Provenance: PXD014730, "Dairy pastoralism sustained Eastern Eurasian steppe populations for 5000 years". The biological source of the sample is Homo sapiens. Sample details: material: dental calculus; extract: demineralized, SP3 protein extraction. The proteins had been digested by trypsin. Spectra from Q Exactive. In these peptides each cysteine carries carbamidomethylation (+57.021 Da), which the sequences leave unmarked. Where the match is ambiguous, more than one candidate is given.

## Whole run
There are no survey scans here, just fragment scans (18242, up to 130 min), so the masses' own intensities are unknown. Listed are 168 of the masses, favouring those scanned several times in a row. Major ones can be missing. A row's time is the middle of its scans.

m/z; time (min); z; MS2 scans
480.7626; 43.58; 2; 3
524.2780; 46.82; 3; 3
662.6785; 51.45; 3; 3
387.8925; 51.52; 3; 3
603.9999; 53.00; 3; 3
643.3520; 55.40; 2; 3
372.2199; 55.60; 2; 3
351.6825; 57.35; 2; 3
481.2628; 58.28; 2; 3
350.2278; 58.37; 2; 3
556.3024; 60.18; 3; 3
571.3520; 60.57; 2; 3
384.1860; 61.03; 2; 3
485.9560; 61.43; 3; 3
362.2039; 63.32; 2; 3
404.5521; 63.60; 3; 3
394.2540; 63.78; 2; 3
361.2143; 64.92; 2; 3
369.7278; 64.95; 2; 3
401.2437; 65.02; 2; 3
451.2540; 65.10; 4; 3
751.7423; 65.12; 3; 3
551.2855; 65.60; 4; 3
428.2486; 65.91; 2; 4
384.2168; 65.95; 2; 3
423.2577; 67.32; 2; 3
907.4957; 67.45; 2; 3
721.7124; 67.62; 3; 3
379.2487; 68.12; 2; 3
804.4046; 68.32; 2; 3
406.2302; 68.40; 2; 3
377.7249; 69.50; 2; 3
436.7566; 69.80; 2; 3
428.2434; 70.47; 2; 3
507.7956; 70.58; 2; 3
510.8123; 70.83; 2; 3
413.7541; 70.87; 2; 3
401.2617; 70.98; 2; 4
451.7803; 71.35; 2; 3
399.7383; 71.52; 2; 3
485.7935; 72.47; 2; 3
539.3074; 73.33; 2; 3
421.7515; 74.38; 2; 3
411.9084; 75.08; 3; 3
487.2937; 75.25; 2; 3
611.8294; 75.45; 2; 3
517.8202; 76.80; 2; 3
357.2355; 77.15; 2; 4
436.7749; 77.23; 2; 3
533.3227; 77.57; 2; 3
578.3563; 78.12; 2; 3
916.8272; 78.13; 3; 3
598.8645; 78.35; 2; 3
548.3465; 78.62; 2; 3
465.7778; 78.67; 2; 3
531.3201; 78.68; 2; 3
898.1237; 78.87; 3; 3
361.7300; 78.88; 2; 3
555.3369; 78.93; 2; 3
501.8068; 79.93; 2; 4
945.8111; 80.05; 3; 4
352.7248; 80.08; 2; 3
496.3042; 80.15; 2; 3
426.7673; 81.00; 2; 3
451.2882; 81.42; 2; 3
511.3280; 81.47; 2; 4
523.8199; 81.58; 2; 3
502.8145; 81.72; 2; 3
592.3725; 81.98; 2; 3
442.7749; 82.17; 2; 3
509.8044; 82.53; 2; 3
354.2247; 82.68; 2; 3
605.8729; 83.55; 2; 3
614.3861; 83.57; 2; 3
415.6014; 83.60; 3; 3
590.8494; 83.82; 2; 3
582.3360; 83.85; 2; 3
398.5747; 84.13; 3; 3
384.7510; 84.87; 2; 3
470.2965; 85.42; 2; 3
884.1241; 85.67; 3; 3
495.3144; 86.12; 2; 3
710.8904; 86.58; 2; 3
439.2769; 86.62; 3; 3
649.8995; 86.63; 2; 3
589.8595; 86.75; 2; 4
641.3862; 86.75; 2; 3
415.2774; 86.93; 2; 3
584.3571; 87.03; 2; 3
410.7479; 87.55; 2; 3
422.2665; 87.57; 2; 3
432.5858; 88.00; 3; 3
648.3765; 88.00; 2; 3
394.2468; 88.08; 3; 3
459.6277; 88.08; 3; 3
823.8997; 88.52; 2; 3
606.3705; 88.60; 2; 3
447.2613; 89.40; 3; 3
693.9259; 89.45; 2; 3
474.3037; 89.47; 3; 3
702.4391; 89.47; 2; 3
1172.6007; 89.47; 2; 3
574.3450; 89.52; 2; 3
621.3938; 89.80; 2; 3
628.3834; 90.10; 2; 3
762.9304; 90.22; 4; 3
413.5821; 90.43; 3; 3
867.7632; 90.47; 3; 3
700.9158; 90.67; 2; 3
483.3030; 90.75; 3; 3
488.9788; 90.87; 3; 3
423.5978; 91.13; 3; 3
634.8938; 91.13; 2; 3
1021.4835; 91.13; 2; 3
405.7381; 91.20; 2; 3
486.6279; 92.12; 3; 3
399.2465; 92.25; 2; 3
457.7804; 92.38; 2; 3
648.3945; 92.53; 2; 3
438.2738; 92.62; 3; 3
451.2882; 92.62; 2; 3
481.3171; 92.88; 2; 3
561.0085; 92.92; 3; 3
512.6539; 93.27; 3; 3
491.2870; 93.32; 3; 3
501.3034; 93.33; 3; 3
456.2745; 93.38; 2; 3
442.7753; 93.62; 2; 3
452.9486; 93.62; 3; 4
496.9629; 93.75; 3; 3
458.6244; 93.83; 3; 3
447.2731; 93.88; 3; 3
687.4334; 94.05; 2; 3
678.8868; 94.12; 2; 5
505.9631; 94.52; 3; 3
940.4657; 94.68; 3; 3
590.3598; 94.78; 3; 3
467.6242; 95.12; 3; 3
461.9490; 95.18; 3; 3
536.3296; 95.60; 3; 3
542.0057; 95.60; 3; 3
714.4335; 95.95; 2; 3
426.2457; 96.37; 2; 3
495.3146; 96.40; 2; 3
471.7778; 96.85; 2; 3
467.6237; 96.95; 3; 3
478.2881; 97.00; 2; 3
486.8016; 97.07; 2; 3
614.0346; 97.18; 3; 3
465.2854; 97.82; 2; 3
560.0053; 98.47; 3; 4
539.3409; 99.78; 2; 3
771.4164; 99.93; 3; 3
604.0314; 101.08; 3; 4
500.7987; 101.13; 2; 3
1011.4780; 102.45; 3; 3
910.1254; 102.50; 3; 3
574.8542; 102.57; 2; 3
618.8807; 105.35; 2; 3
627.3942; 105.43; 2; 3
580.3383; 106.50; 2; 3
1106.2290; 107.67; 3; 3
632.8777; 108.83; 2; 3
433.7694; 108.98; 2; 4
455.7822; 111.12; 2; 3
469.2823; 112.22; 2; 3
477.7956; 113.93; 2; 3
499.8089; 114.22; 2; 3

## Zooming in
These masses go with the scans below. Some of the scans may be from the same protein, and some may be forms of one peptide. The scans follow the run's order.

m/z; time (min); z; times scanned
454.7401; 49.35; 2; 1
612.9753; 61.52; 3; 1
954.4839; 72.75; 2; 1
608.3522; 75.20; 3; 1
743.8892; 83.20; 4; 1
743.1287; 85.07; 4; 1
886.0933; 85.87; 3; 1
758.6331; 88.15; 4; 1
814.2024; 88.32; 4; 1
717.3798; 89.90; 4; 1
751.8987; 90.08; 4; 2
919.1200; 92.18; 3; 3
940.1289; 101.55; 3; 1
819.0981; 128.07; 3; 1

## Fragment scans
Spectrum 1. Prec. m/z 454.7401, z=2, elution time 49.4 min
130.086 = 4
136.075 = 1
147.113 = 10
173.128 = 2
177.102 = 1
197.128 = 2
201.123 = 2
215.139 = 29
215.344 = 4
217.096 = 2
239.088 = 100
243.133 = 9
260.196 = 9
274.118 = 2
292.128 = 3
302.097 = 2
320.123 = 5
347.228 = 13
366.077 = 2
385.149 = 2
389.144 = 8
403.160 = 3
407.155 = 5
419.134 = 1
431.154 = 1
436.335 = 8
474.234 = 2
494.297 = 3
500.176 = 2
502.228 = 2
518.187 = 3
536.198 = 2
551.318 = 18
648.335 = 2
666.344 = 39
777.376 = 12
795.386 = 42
Plausible peptides:
#1 IEDGFSLK 99%
From: Antithrombin-III (SERPINC1, P01008)
Peak annotations: 795.386: y7 | 666.344: y6 | 215.139: a2 | 551.318: y5 | 347.228: y3 | 777.376: y7-H2O | 147.113: y1 | 243.133: b2 | 260.196: y2 | 407.155: int DGFS | 320.123: int DGF | 130.086: y1-NH3 | 494.297: y4 | 292.128: int GFS | 274.118: int GFS-H2O | 173.128: int SL-CO | 648.335: y6-H2O | 201.123: int SL | 302.097: int EDG

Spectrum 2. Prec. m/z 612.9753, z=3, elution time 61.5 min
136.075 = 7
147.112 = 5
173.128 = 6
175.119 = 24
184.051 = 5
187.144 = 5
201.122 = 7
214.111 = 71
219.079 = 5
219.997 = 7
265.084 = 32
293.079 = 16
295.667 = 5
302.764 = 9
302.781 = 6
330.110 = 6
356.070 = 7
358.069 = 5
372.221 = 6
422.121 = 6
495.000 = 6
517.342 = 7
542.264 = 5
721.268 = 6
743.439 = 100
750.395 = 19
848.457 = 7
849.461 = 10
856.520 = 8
Plausible peptides:
#1 M[Dioxidation]EEVEAM[Oxidation]LLPETLKR 90%
From: Alpha-1-antichymotrypsin (SERPINA3, P01011)
Peak annotations: 743.439: y6 | 265.084: a2 | 175.119: y1 | 293.079: b2 | 856.520: y7 | 517.342: y4 | 721.268: b6 | 422.121: b3 | 372.221: y6 2+ | 219.079: int AM[Oxidation]

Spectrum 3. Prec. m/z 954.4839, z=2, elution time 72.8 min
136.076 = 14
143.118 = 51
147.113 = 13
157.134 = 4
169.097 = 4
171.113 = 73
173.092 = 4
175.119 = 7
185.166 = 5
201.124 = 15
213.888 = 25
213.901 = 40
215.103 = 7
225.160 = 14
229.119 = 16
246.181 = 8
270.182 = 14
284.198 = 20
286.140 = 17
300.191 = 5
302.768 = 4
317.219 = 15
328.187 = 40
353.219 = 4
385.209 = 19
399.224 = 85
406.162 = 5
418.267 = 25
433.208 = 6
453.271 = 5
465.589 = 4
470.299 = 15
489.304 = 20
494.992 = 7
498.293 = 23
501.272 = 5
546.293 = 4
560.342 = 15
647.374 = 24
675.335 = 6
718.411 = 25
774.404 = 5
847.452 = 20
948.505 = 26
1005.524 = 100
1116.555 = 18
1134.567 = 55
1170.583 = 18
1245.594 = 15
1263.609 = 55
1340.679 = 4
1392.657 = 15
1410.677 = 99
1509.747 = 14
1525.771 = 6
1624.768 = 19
Plausible peptides:
#1 AVLDVFEEGTEASAATAVK 99%
From: Alpha-1-antichymotrypsin (SERPINA3, P01011)
Peak annotations: 1005.524: y11 | 1410.677: y14 | 399.224: b4 | 171.113: b2 | 1134.567: y12 | 1263.609: y13 | 143.118: a2 | 328.187: int VLD | 948.505: y10 | 718.411: y8 | 418.267: y4 | 647.374: y7 | 498.293: b5 | 284.198: b3 | 847.452: y9 | 489.304: y5 | 1624.768: y16 | 1116.555: y12-H2O | 229.119: int LD | 1245.594: y13-H2O | 560.342: y6 | 470.299: a5 | 201.124: int LD-CO | 317.219: y3 | 1392.657: y14-H2O | 1509.747: y15 | 147.113: y1 | 246.181: y2 | 215.103: int DV | 406.162: int FEE | 300.191: y3-NH3 | 774.404: b7 | 173.092: int AT

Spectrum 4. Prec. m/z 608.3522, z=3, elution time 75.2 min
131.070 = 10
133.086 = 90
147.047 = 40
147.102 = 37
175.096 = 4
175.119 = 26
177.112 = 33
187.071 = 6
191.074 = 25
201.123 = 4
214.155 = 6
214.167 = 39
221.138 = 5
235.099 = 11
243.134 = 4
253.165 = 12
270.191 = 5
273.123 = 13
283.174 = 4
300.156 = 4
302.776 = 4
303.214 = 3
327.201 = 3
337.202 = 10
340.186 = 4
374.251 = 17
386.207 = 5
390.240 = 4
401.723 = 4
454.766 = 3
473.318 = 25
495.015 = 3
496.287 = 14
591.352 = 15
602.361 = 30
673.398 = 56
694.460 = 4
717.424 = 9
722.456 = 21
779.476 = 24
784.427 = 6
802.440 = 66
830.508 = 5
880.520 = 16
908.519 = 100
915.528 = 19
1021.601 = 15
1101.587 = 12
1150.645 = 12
Plausible peptides: no reliable match

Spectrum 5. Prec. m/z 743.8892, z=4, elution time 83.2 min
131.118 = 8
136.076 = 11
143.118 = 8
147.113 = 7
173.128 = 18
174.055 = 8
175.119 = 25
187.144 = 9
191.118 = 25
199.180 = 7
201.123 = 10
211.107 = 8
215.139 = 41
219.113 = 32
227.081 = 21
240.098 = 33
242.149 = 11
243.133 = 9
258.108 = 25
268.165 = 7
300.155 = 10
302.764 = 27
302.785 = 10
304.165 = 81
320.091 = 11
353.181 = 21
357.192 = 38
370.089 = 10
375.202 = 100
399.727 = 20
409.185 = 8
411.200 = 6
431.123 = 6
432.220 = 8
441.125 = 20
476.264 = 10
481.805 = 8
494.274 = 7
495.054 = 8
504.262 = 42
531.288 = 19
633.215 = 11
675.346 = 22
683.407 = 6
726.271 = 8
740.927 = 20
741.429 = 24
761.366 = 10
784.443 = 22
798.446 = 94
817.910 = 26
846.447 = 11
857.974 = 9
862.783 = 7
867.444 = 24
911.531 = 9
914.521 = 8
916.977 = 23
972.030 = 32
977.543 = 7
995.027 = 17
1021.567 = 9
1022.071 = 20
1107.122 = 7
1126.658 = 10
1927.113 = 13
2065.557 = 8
Plausible peptides:
#1 EQLQDM[Oxidation]GLVDLFSPEKSKLPGIVAEGR 99%
From: Antithrombin-III (SERPINC1, P01008)
Peak annotations: 798.446: y8 | 240.098: b2-H2O | 972.030: y18 2+ | 175.119: y1 | 258.108: b2 | 741.429: y14 2+ iso1 | 784.443: y15 2+ | 353.181: b3-H2O | 399.727: y8 2+ | 1022.071: y19 2+ iso1 | 740.927: y14 2+ | 531.288: y5 | 320.091: int DM[Oxidation]G | 1126.658: y11 | 300.155: int VAE | 911.531: y9 | 1021.567: y19 2+ | 857.974: y16 2+ | 432.220: y4 | 914.521: y17 2+ | 268.165: int LPG | 683.407: int PEKSKL

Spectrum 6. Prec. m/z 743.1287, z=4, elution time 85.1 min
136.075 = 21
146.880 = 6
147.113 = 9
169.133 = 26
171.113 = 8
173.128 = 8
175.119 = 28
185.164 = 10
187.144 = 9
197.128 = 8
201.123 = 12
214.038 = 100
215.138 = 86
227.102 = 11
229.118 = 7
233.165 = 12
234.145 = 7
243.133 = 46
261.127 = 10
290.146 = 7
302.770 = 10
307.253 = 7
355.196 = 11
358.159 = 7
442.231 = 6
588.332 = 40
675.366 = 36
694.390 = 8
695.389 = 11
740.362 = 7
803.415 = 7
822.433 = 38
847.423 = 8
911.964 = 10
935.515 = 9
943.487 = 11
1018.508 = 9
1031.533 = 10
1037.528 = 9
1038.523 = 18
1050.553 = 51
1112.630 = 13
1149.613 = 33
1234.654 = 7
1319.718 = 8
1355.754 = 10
Plausible peptides:
#1 IEDGFSLKEQLQDM[Oxidation]GLVDLFSPEKSK 99%
From: Antithrombin-III (SERPINC1, P01008)
Peak annotations: 215.138: a2 | 1050.553: y9 | 243.133: b2 | 588.332: y5 | 822.433: y7 | 675.366: y6 | 1149.613: y10 | 201.123: int SL | 227.102: int PE | 355.196: int PEK | 911.964: y16 2+ | 935.515: y8 | 147.113: y1 | 1319.718: y12 | 171.113: int GL | 173.128: int SL-CO | 358.159: b3 | 803.415: y21 3+ | 234.145: y2 | 229.118: int DL | 442.231: int SPEK

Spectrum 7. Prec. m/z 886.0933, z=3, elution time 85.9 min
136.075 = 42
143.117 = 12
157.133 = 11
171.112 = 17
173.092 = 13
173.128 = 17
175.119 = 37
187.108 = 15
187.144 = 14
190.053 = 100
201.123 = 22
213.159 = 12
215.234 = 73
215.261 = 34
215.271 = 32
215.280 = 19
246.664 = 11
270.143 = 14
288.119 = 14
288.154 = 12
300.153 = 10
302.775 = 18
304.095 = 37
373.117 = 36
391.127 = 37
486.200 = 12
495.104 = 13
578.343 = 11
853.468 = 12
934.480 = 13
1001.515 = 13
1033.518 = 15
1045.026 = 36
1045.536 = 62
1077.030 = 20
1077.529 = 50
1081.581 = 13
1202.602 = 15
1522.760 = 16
Plausible peptides:
#1 [Acetyl]-M[Oxidation]NSLSEANTKFM[Oxidation]FDLFQQFRK 90%
From: Serpin B3 (SERPINB3, P29508) (or a close relative)
Peak annotations: 190.053: b1 | 1045.536: y17-CH4SO 2+ iso1 | 1077.529: y17 2+ iso1 | 391.127: b3 | 304.095: b2 | 1045.026: y17-CH4SO 2+ | 373.117: b3-H2O | 1077.030: y17 2+ | 1522.760: y11 | 1033.518: y16 2+ | 288.119: int SEA | 270.143: int SLS-H2O | 1081.581: y8 | 1001.515: y16-CH4SO 2+ | 288.154: int SLS | 853.468: y6 | 486.200: b4-H2O | 578.343: y4

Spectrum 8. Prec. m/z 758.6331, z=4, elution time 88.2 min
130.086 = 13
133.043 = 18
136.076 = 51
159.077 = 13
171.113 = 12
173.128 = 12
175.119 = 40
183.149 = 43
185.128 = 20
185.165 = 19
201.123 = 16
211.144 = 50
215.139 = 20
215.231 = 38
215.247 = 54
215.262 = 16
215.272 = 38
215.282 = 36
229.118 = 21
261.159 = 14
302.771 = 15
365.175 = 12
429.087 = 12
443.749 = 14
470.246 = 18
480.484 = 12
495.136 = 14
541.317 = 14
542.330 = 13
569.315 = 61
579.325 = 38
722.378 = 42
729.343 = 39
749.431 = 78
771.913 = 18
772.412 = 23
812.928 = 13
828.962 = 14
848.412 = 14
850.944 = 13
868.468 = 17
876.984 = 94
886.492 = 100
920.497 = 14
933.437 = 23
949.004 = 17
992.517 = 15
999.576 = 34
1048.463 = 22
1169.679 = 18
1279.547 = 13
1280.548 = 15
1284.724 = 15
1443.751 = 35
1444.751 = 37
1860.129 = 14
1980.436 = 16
Plausible peptides:
#1 GRQAGVCFGDSGSPLVCNGLIHGIASFVR 99%
From: Neutrophil elastase (ELANE, P08246)
Peak annotations: 886.492: y8 | 876.984: y16 2+ | 749.431: y7 | 569.315: b6 | 211.144: int PL | 183.149: int PL-CO | 722.378: y13 2+ | 175.119: y1 | 729.343: b7 | 579.325: y5 | 1444.751: y13 iso1 | 1443.751: y13 | 999.576: y9 | 933.437: b9 | 772.412: y14 2+ iso1 | 1048.463: b10 | 185.128: int IA | 771.913: y14 2+ | 1169.679: y11 | 133.043: immonium C(cam) | 470.246: b5 | 949.004: y18 2+ | 1280.548: b13 iso1 | 992.517: y19 2+ | 920.497: y17 2+ | 541.317: a6 | 443.749: y8 2+ | 159.077: int AS | 1279.547: b13 | 171.113: int GL | 365.175: b7 2+

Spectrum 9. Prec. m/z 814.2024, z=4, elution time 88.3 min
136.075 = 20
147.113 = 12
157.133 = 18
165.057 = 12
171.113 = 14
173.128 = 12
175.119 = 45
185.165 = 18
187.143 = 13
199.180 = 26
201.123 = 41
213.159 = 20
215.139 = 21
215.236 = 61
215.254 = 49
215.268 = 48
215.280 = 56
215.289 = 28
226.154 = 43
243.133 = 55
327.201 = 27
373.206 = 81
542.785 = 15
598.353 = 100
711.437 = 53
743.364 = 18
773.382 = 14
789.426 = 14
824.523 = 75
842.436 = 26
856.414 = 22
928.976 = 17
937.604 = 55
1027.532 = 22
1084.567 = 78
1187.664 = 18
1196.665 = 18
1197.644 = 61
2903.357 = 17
Plausible peptides:
#1 RVAEGTQ[Deamidated]VLELPFKGDDITM[Oxidation]VLILPKPEK 80%
From: Antithrombin-III (SERPINC1, P01008), if the peptide is right
Peak annotations: 598.353: y5 | 373.206: y3 | 1084.567: b10 | 824.523: y7 | 1197.644: b11 | 937.604: y8 | 243.133: int LE | 711.437: y6 | 226.154: int PK | 842.436: b8 | 1027.532: b19-NH3 2+ | 215.139: int IT | 213.159: int VL | 743.364: b7 | 185.165: int VL-CO | 928.976: b17 2+ | 542.785: b10 2+ | 171.113: int VA | 187.143: int IT-CO | 147.113: y1

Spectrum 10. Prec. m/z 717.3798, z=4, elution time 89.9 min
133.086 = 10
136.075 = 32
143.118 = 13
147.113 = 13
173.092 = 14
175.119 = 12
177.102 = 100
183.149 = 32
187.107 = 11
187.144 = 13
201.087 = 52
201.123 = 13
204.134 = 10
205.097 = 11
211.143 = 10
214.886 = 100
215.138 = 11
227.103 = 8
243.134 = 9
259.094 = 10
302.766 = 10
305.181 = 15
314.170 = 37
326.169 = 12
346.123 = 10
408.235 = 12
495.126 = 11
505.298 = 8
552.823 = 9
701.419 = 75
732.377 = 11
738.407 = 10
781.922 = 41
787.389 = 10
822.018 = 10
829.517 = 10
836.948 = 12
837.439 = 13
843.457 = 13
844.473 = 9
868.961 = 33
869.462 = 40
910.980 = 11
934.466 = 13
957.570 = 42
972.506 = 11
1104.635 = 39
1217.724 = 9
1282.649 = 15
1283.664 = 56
Plausible peptides:
#1 GFPIKEDFLEQSEQ[Deamidated]LFGAKPVSLTGK 90%
From: Alpha-2-antiplasmin (SERPINF2, P08697)
Peak annotations: 177.102: a2 | 701.419: y7 | 957.570: y10 | 781.922: y15 2+ | 1104.635: y11 | 183.149: int PI-CO | 305.181: y3 | 837.439: y16-NH3 2+ | 147.113: y1 | 187.144: int LT-CO | 201.123: y4-NH3 2+ | 934.466: b8 | 836.948: y16-H2O 2+ | 215.138: int LT | 187.107: y2-NH3 | 732.377: y20 3+ | 205.097: b2 | 211.143: int PI | 787.389: b7 | 346.123: int SEQ[Deamidated] | 259.094: int EQ[Deamidated] | 738.407: y14 2+ | 204.134: y2 | 829.517: y8 | 1217.724: y12 | 552.823: y11 2+ | 243.134: int LE | 505.298: y5

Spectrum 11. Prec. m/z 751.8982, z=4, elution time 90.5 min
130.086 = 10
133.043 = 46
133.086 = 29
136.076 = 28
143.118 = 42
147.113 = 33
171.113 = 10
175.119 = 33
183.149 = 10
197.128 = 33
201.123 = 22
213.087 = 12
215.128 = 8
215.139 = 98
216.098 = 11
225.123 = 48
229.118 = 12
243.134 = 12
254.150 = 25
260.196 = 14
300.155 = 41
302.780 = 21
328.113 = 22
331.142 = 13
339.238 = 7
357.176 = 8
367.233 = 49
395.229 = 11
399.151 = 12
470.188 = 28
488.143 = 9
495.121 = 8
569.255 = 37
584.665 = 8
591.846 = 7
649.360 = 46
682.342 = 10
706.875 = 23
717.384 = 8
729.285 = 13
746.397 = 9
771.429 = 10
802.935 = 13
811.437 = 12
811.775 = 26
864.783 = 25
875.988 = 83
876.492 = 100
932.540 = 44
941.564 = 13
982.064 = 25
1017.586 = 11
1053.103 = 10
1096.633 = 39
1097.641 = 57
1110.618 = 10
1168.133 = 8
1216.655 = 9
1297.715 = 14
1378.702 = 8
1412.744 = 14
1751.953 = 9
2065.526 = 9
Plausible peptides:
#1 ELGICPDDAAVIPIKN[Deamidated]N[Deamidated]RFYTIEILK 99%
From: Prolactin-inducible protein (PIP, P12273)
Peak annotations: 876.492: y14 2+ iso1 | 215.139: a2 | 875.988: y14 2+ | 225.123: b2-H2O | 649.360: y10 2+ | 133.043: immonium C(cam) | 932.540: y15 2+ | 143.118: int LG-CO | 300.155: b3 | 569.255: int PDDAAV | 147.113: y1 | 470.188: int PDDAA | 136.076: immonium Y | 811.775: y21 3+ iso1 | 982.064: y16 2+ | 864.783: y22 3+ | 706.875: y11 2+ | 328.113: int PDD | 1297.715: y10 | 1412.744: y11 | 260.196: y2 | 331.142: int GIC | 213.087: int PD | 399.151: int PDDA | 243.134: b2 | 811.437: y21 3+ | 395.229: b4-H2O | 1017.586: y17 2+ | 171.113: int LG | 130.086: y1-NH3 | 1053.103: y18 2+ | 1110.618: y19 2+ | 488.143: int CPDD | 1216.655: y21 2+ | 1168.133: y20 2+ | 357.176: int DAAV | 591.846: y9 2+ | 339.238: int PIK

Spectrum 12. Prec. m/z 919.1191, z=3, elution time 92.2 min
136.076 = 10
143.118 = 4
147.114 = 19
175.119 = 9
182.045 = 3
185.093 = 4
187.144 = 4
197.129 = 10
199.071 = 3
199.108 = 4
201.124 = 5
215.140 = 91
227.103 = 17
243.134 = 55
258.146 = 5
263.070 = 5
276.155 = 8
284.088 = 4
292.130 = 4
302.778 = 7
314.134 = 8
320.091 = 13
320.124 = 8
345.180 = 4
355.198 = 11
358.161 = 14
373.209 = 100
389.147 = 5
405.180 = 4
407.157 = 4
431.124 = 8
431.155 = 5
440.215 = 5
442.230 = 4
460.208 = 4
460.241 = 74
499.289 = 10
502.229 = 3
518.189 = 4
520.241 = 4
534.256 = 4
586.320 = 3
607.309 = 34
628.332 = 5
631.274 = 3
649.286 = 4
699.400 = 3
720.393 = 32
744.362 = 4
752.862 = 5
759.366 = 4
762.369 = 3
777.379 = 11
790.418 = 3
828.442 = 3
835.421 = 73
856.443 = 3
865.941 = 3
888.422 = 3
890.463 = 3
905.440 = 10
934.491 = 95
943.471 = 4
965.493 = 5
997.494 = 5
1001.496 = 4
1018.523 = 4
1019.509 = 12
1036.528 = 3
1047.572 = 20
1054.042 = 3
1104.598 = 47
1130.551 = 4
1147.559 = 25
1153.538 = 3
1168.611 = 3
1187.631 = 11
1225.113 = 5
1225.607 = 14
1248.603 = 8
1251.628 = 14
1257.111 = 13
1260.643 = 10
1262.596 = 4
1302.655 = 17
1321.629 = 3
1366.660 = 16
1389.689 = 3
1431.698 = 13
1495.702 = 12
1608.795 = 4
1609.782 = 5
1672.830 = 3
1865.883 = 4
Against scan 6, the neutral mass is about 214.15 Da lighter. Recurring here: scan 6's b2, b3 and y1.
Plausible peptides:
#1 IEDGFSLKEQLQ[Deamidated]DM[Oxidation]GLVDLFSPEK 99%
From: Antithrombin-III (SERPINC1, P01008)
Peak annotations: 373.209: y3 | 934.491: y8 | 215.140: a2 | 460.241: y4 | 835.421: y7 | 243.134: b2 | 1104.598: y10 | 607.309: y5 | 720.393: y6 | 1147.559: b10 | 1047.572: y9 | 147.114: y1 | 1302.655: y12-CH4SO | 227.103: int PE | 1366.660: y12 | 358.161: b3 | 1251.628: y11 | 1257.111: y22 2+ | 1431.698: y13-CH4SO | 320.091: int DM[Oxidation]G | 1495.702: y13 | 1019.509: b9 | 355.198: y3-H2O | 1187.631: y11-CH4SO | 499.289: int LKEQ | 1260.643: b11 | 320.124: int DGF | 314.134: int SPE | 276.155: y2 | 1248.603: y22-NH3 2+ | 263.070: int DM[Oxidation] | 997.494: y17 2+ | 965.493: y17-CH4SO 2+ | 752.862: b13 2+ | 201.124: int SL | 258.146: y2-H2O | 1225.113: y22-CH4SO 2+ | 442.230: y4-H2O | 649.286: b6 | 292.130: int GFS | 407.157: int DGFS | 1001.496: b9-H2O | 1130.551: b10-NH3 | 199.108: int PE-CO | 1865.883: y16 | 185.093: int SP | 1608.795: y14 | 744.362: b7-H2O | 1389.689: b12 | 1321.629: y23 2+ | 890.463: b8 | 631.274: b6-H2O | 762.369: b7 | 1054.042: y18 2+

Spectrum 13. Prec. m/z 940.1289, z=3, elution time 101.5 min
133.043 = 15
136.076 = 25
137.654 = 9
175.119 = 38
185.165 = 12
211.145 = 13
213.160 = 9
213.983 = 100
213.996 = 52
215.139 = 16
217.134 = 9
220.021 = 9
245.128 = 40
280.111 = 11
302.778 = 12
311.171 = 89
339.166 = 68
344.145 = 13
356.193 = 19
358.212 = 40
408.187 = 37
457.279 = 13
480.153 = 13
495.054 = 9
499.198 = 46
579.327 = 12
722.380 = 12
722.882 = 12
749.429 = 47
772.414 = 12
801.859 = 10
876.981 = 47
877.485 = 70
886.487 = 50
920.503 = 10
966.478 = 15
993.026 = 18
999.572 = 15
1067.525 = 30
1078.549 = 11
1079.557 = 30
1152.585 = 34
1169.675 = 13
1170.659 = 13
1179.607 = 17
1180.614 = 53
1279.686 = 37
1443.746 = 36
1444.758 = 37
Relative to scan 8, this peptide measures about 213.14 Da lighter. Shared peaks include scan 8's y7, y8, y9, y11, y13, y13 2+, y16 2+ and y17 2+.
Plausible peptides:
#1 QAGVCFGDSGSPLVCNGLIHGIASFVR 90%
From: Neutrophil elastase (ELANE, P08246)
Peak annotations: 877.485: y16 2+ iso1 | 339.166: b4-NH3 | 886.487: y8 | 749.429: y7 | 876.981: y16 2+ | 499.198: b5-NH3 | 175.119: y1 | 1444.758: y13 iso1 | 1443.746: y13 | 356.193: b4 | 133.043: immonium C(cam) | 999.572: y9 | 1169.675: y11 | 480.153: int CFGD | 579.327: y5 | 722.882: y13 2+ iso1 | 722.380: y13 2+ | 1078.549: y21 2+ | 920.503: y17 2+

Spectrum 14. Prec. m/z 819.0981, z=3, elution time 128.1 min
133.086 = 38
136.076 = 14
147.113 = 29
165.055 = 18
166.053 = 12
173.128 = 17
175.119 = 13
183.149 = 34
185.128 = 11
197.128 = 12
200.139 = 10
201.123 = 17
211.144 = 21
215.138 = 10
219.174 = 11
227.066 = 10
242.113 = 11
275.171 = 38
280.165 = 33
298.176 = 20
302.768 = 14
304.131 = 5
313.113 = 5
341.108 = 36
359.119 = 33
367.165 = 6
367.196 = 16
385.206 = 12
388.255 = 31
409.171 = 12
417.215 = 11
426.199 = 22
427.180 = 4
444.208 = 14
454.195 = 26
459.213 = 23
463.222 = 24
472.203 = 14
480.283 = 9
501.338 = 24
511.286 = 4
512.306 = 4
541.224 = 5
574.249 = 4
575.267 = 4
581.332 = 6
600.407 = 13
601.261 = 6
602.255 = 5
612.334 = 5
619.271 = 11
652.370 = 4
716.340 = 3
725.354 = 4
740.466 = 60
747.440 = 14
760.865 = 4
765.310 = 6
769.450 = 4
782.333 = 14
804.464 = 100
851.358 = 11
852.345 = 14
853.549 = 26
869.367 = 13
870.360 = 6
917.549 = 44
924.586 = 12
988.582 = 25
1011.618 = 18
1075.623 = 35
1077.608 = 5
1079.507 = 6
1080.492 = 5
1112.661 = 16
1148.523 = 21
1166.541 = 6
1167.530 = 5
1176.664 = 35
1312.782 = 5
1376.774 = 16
Plausible peptides:
#1 EN[Deamidated]NIFYSPISITSALGM[Oxidation]VLLGAK 65%
#2 ENN[Deamidated]IFYSPISITSALGM[Oxidation]VLLGAK 30%
Same sequence; the site is what is uncertain.
From: Serpin B3 (SERPINB3, P29508) (or a close relative)
Peak annotations, assuming the first: 804.464: y8 | 740.466: y8-CH4SO | 917.549: y9 | 275.171: y3 | 341.108: b3-H2O | 1075.623: y11 | 1176.664: y12 | 183.149: int PI-CO | 359.119: b3 | 280.165: int SPI-H2O | 388.255: y4 | 147.113: y1 | 853.549: y9-CH4SO | 454.195: b4-H2O | 988.582: y10 | 501.338: y5 | 1148.523: b10-H2O | 211.144: int PI | 298.176: int SPI | 1011.618: y11-CH4SO | 201.123: y2-NH3 | 1376.774: y14 | 1112.661: y12-CH4SO | 472.203: b4 | 444.208: a4 | 852.345: b7-NH3 | 136.076: immonium Y | 747.440: y7 | 782.333: b6 | 869.367: b7 | 600.407: y6 | 197.128: int IT-H2O | 385.206: int SPIS | 924.586: y10-CH4SO | 417.215: int LGM[Oxidation]V | 619.271: b5 | 185.128: int AL | 851.358: b7-H2O | 215.138: int IT | 200.139: y2-H2O | 227.066: b2-H2O | 765.310: b6-NH3 | 601.261: b5-H2O | 1166.541: b10 | 1079.507: b9 | 304.131: int GM[Oxidation]V | 1312.782: y14-CH4SO | 512.306: int PISIT

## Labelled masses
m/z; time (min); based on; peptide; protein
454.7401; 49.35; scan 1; IEDGFSLK; SERPINC1
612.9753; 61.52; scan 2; M[Dioxidation]EEVEAM[Oxidation]LLPETLKR; SERPINA3
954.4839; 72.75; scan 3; AVLDVFEEGTEASAATAVK; SERPINA3
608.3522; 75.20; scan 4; unassigned; -
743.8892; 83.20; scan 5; EQLQDM[Oxidation]GLVDLFSPEKSKLPGIVAEGR; SERPINC1
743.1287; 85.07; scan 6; IEDGFSLKEQLQDM[Oxidation]GLVDLFSPEKSK; SERPINC1
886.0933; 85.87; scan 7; [Acetyl]-M[Oxidation]NSLSEANTKFM[Oxidation]FDLFQQFRK; SERPINB3 (or a close relative)
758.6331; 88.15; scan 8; GRQAGVCFGDSGSPLVCNGLIHGIASFVR; ELANE
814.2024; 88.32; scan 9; RVAEGTQ[Deamidated]VLELPFKGDDITM[Oxidation]VLILPKPEK (uncertain); SERPINC1, if the peptide is right
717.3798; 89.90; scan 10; GFPIKEDFLEQSEQ[Deamidated]LFGAKPVSLTGK; SERPINF2
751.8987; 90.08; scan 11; ELGICPDDAAVIPIKN[Deamidated]N[Deamidated]RFYTIEILK; PIP
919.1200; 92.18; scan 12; IEDGFSLKEQLQ[Deamidated]DM[Oxidation]GLVDLFSPEK; SERPINC1
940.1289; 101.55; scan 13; QAGVCFGDSGSPLVCNGLIHGIASFVR; ELANE
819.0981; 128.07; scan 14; EN[Deamidated]NIFYSPISITSALGM[Oxidation]VLLGAK (site uncertain); SERPINB3 (or a close relative)

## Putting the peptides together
- Scans 1, 5, 6 and 12: 4 peptides of Antithrombin-III (SERPINC1, P01008). These scans cover residues 357-391 of its 464 residues. Scan 9 may belong here too.
- Scans 2 and 3: 2 peptides of Alpha-1-antichymotrypsin (SERPINA3, P01011). These scans cover residues 284-298 and 361-379 of its 423 residues.
- Scans 7 and 14: 2 peptides of Serpin B3 (SERPINB3, P29508). These scans cover residues 1-21 and 24-46 of its 390 residues. Each could also come from a close relative.
- Scans 8 and 13: 2 peptides of Neutrophil elastase (ELANE, P08246). These scans cover residues 192-220 of its 267 residues.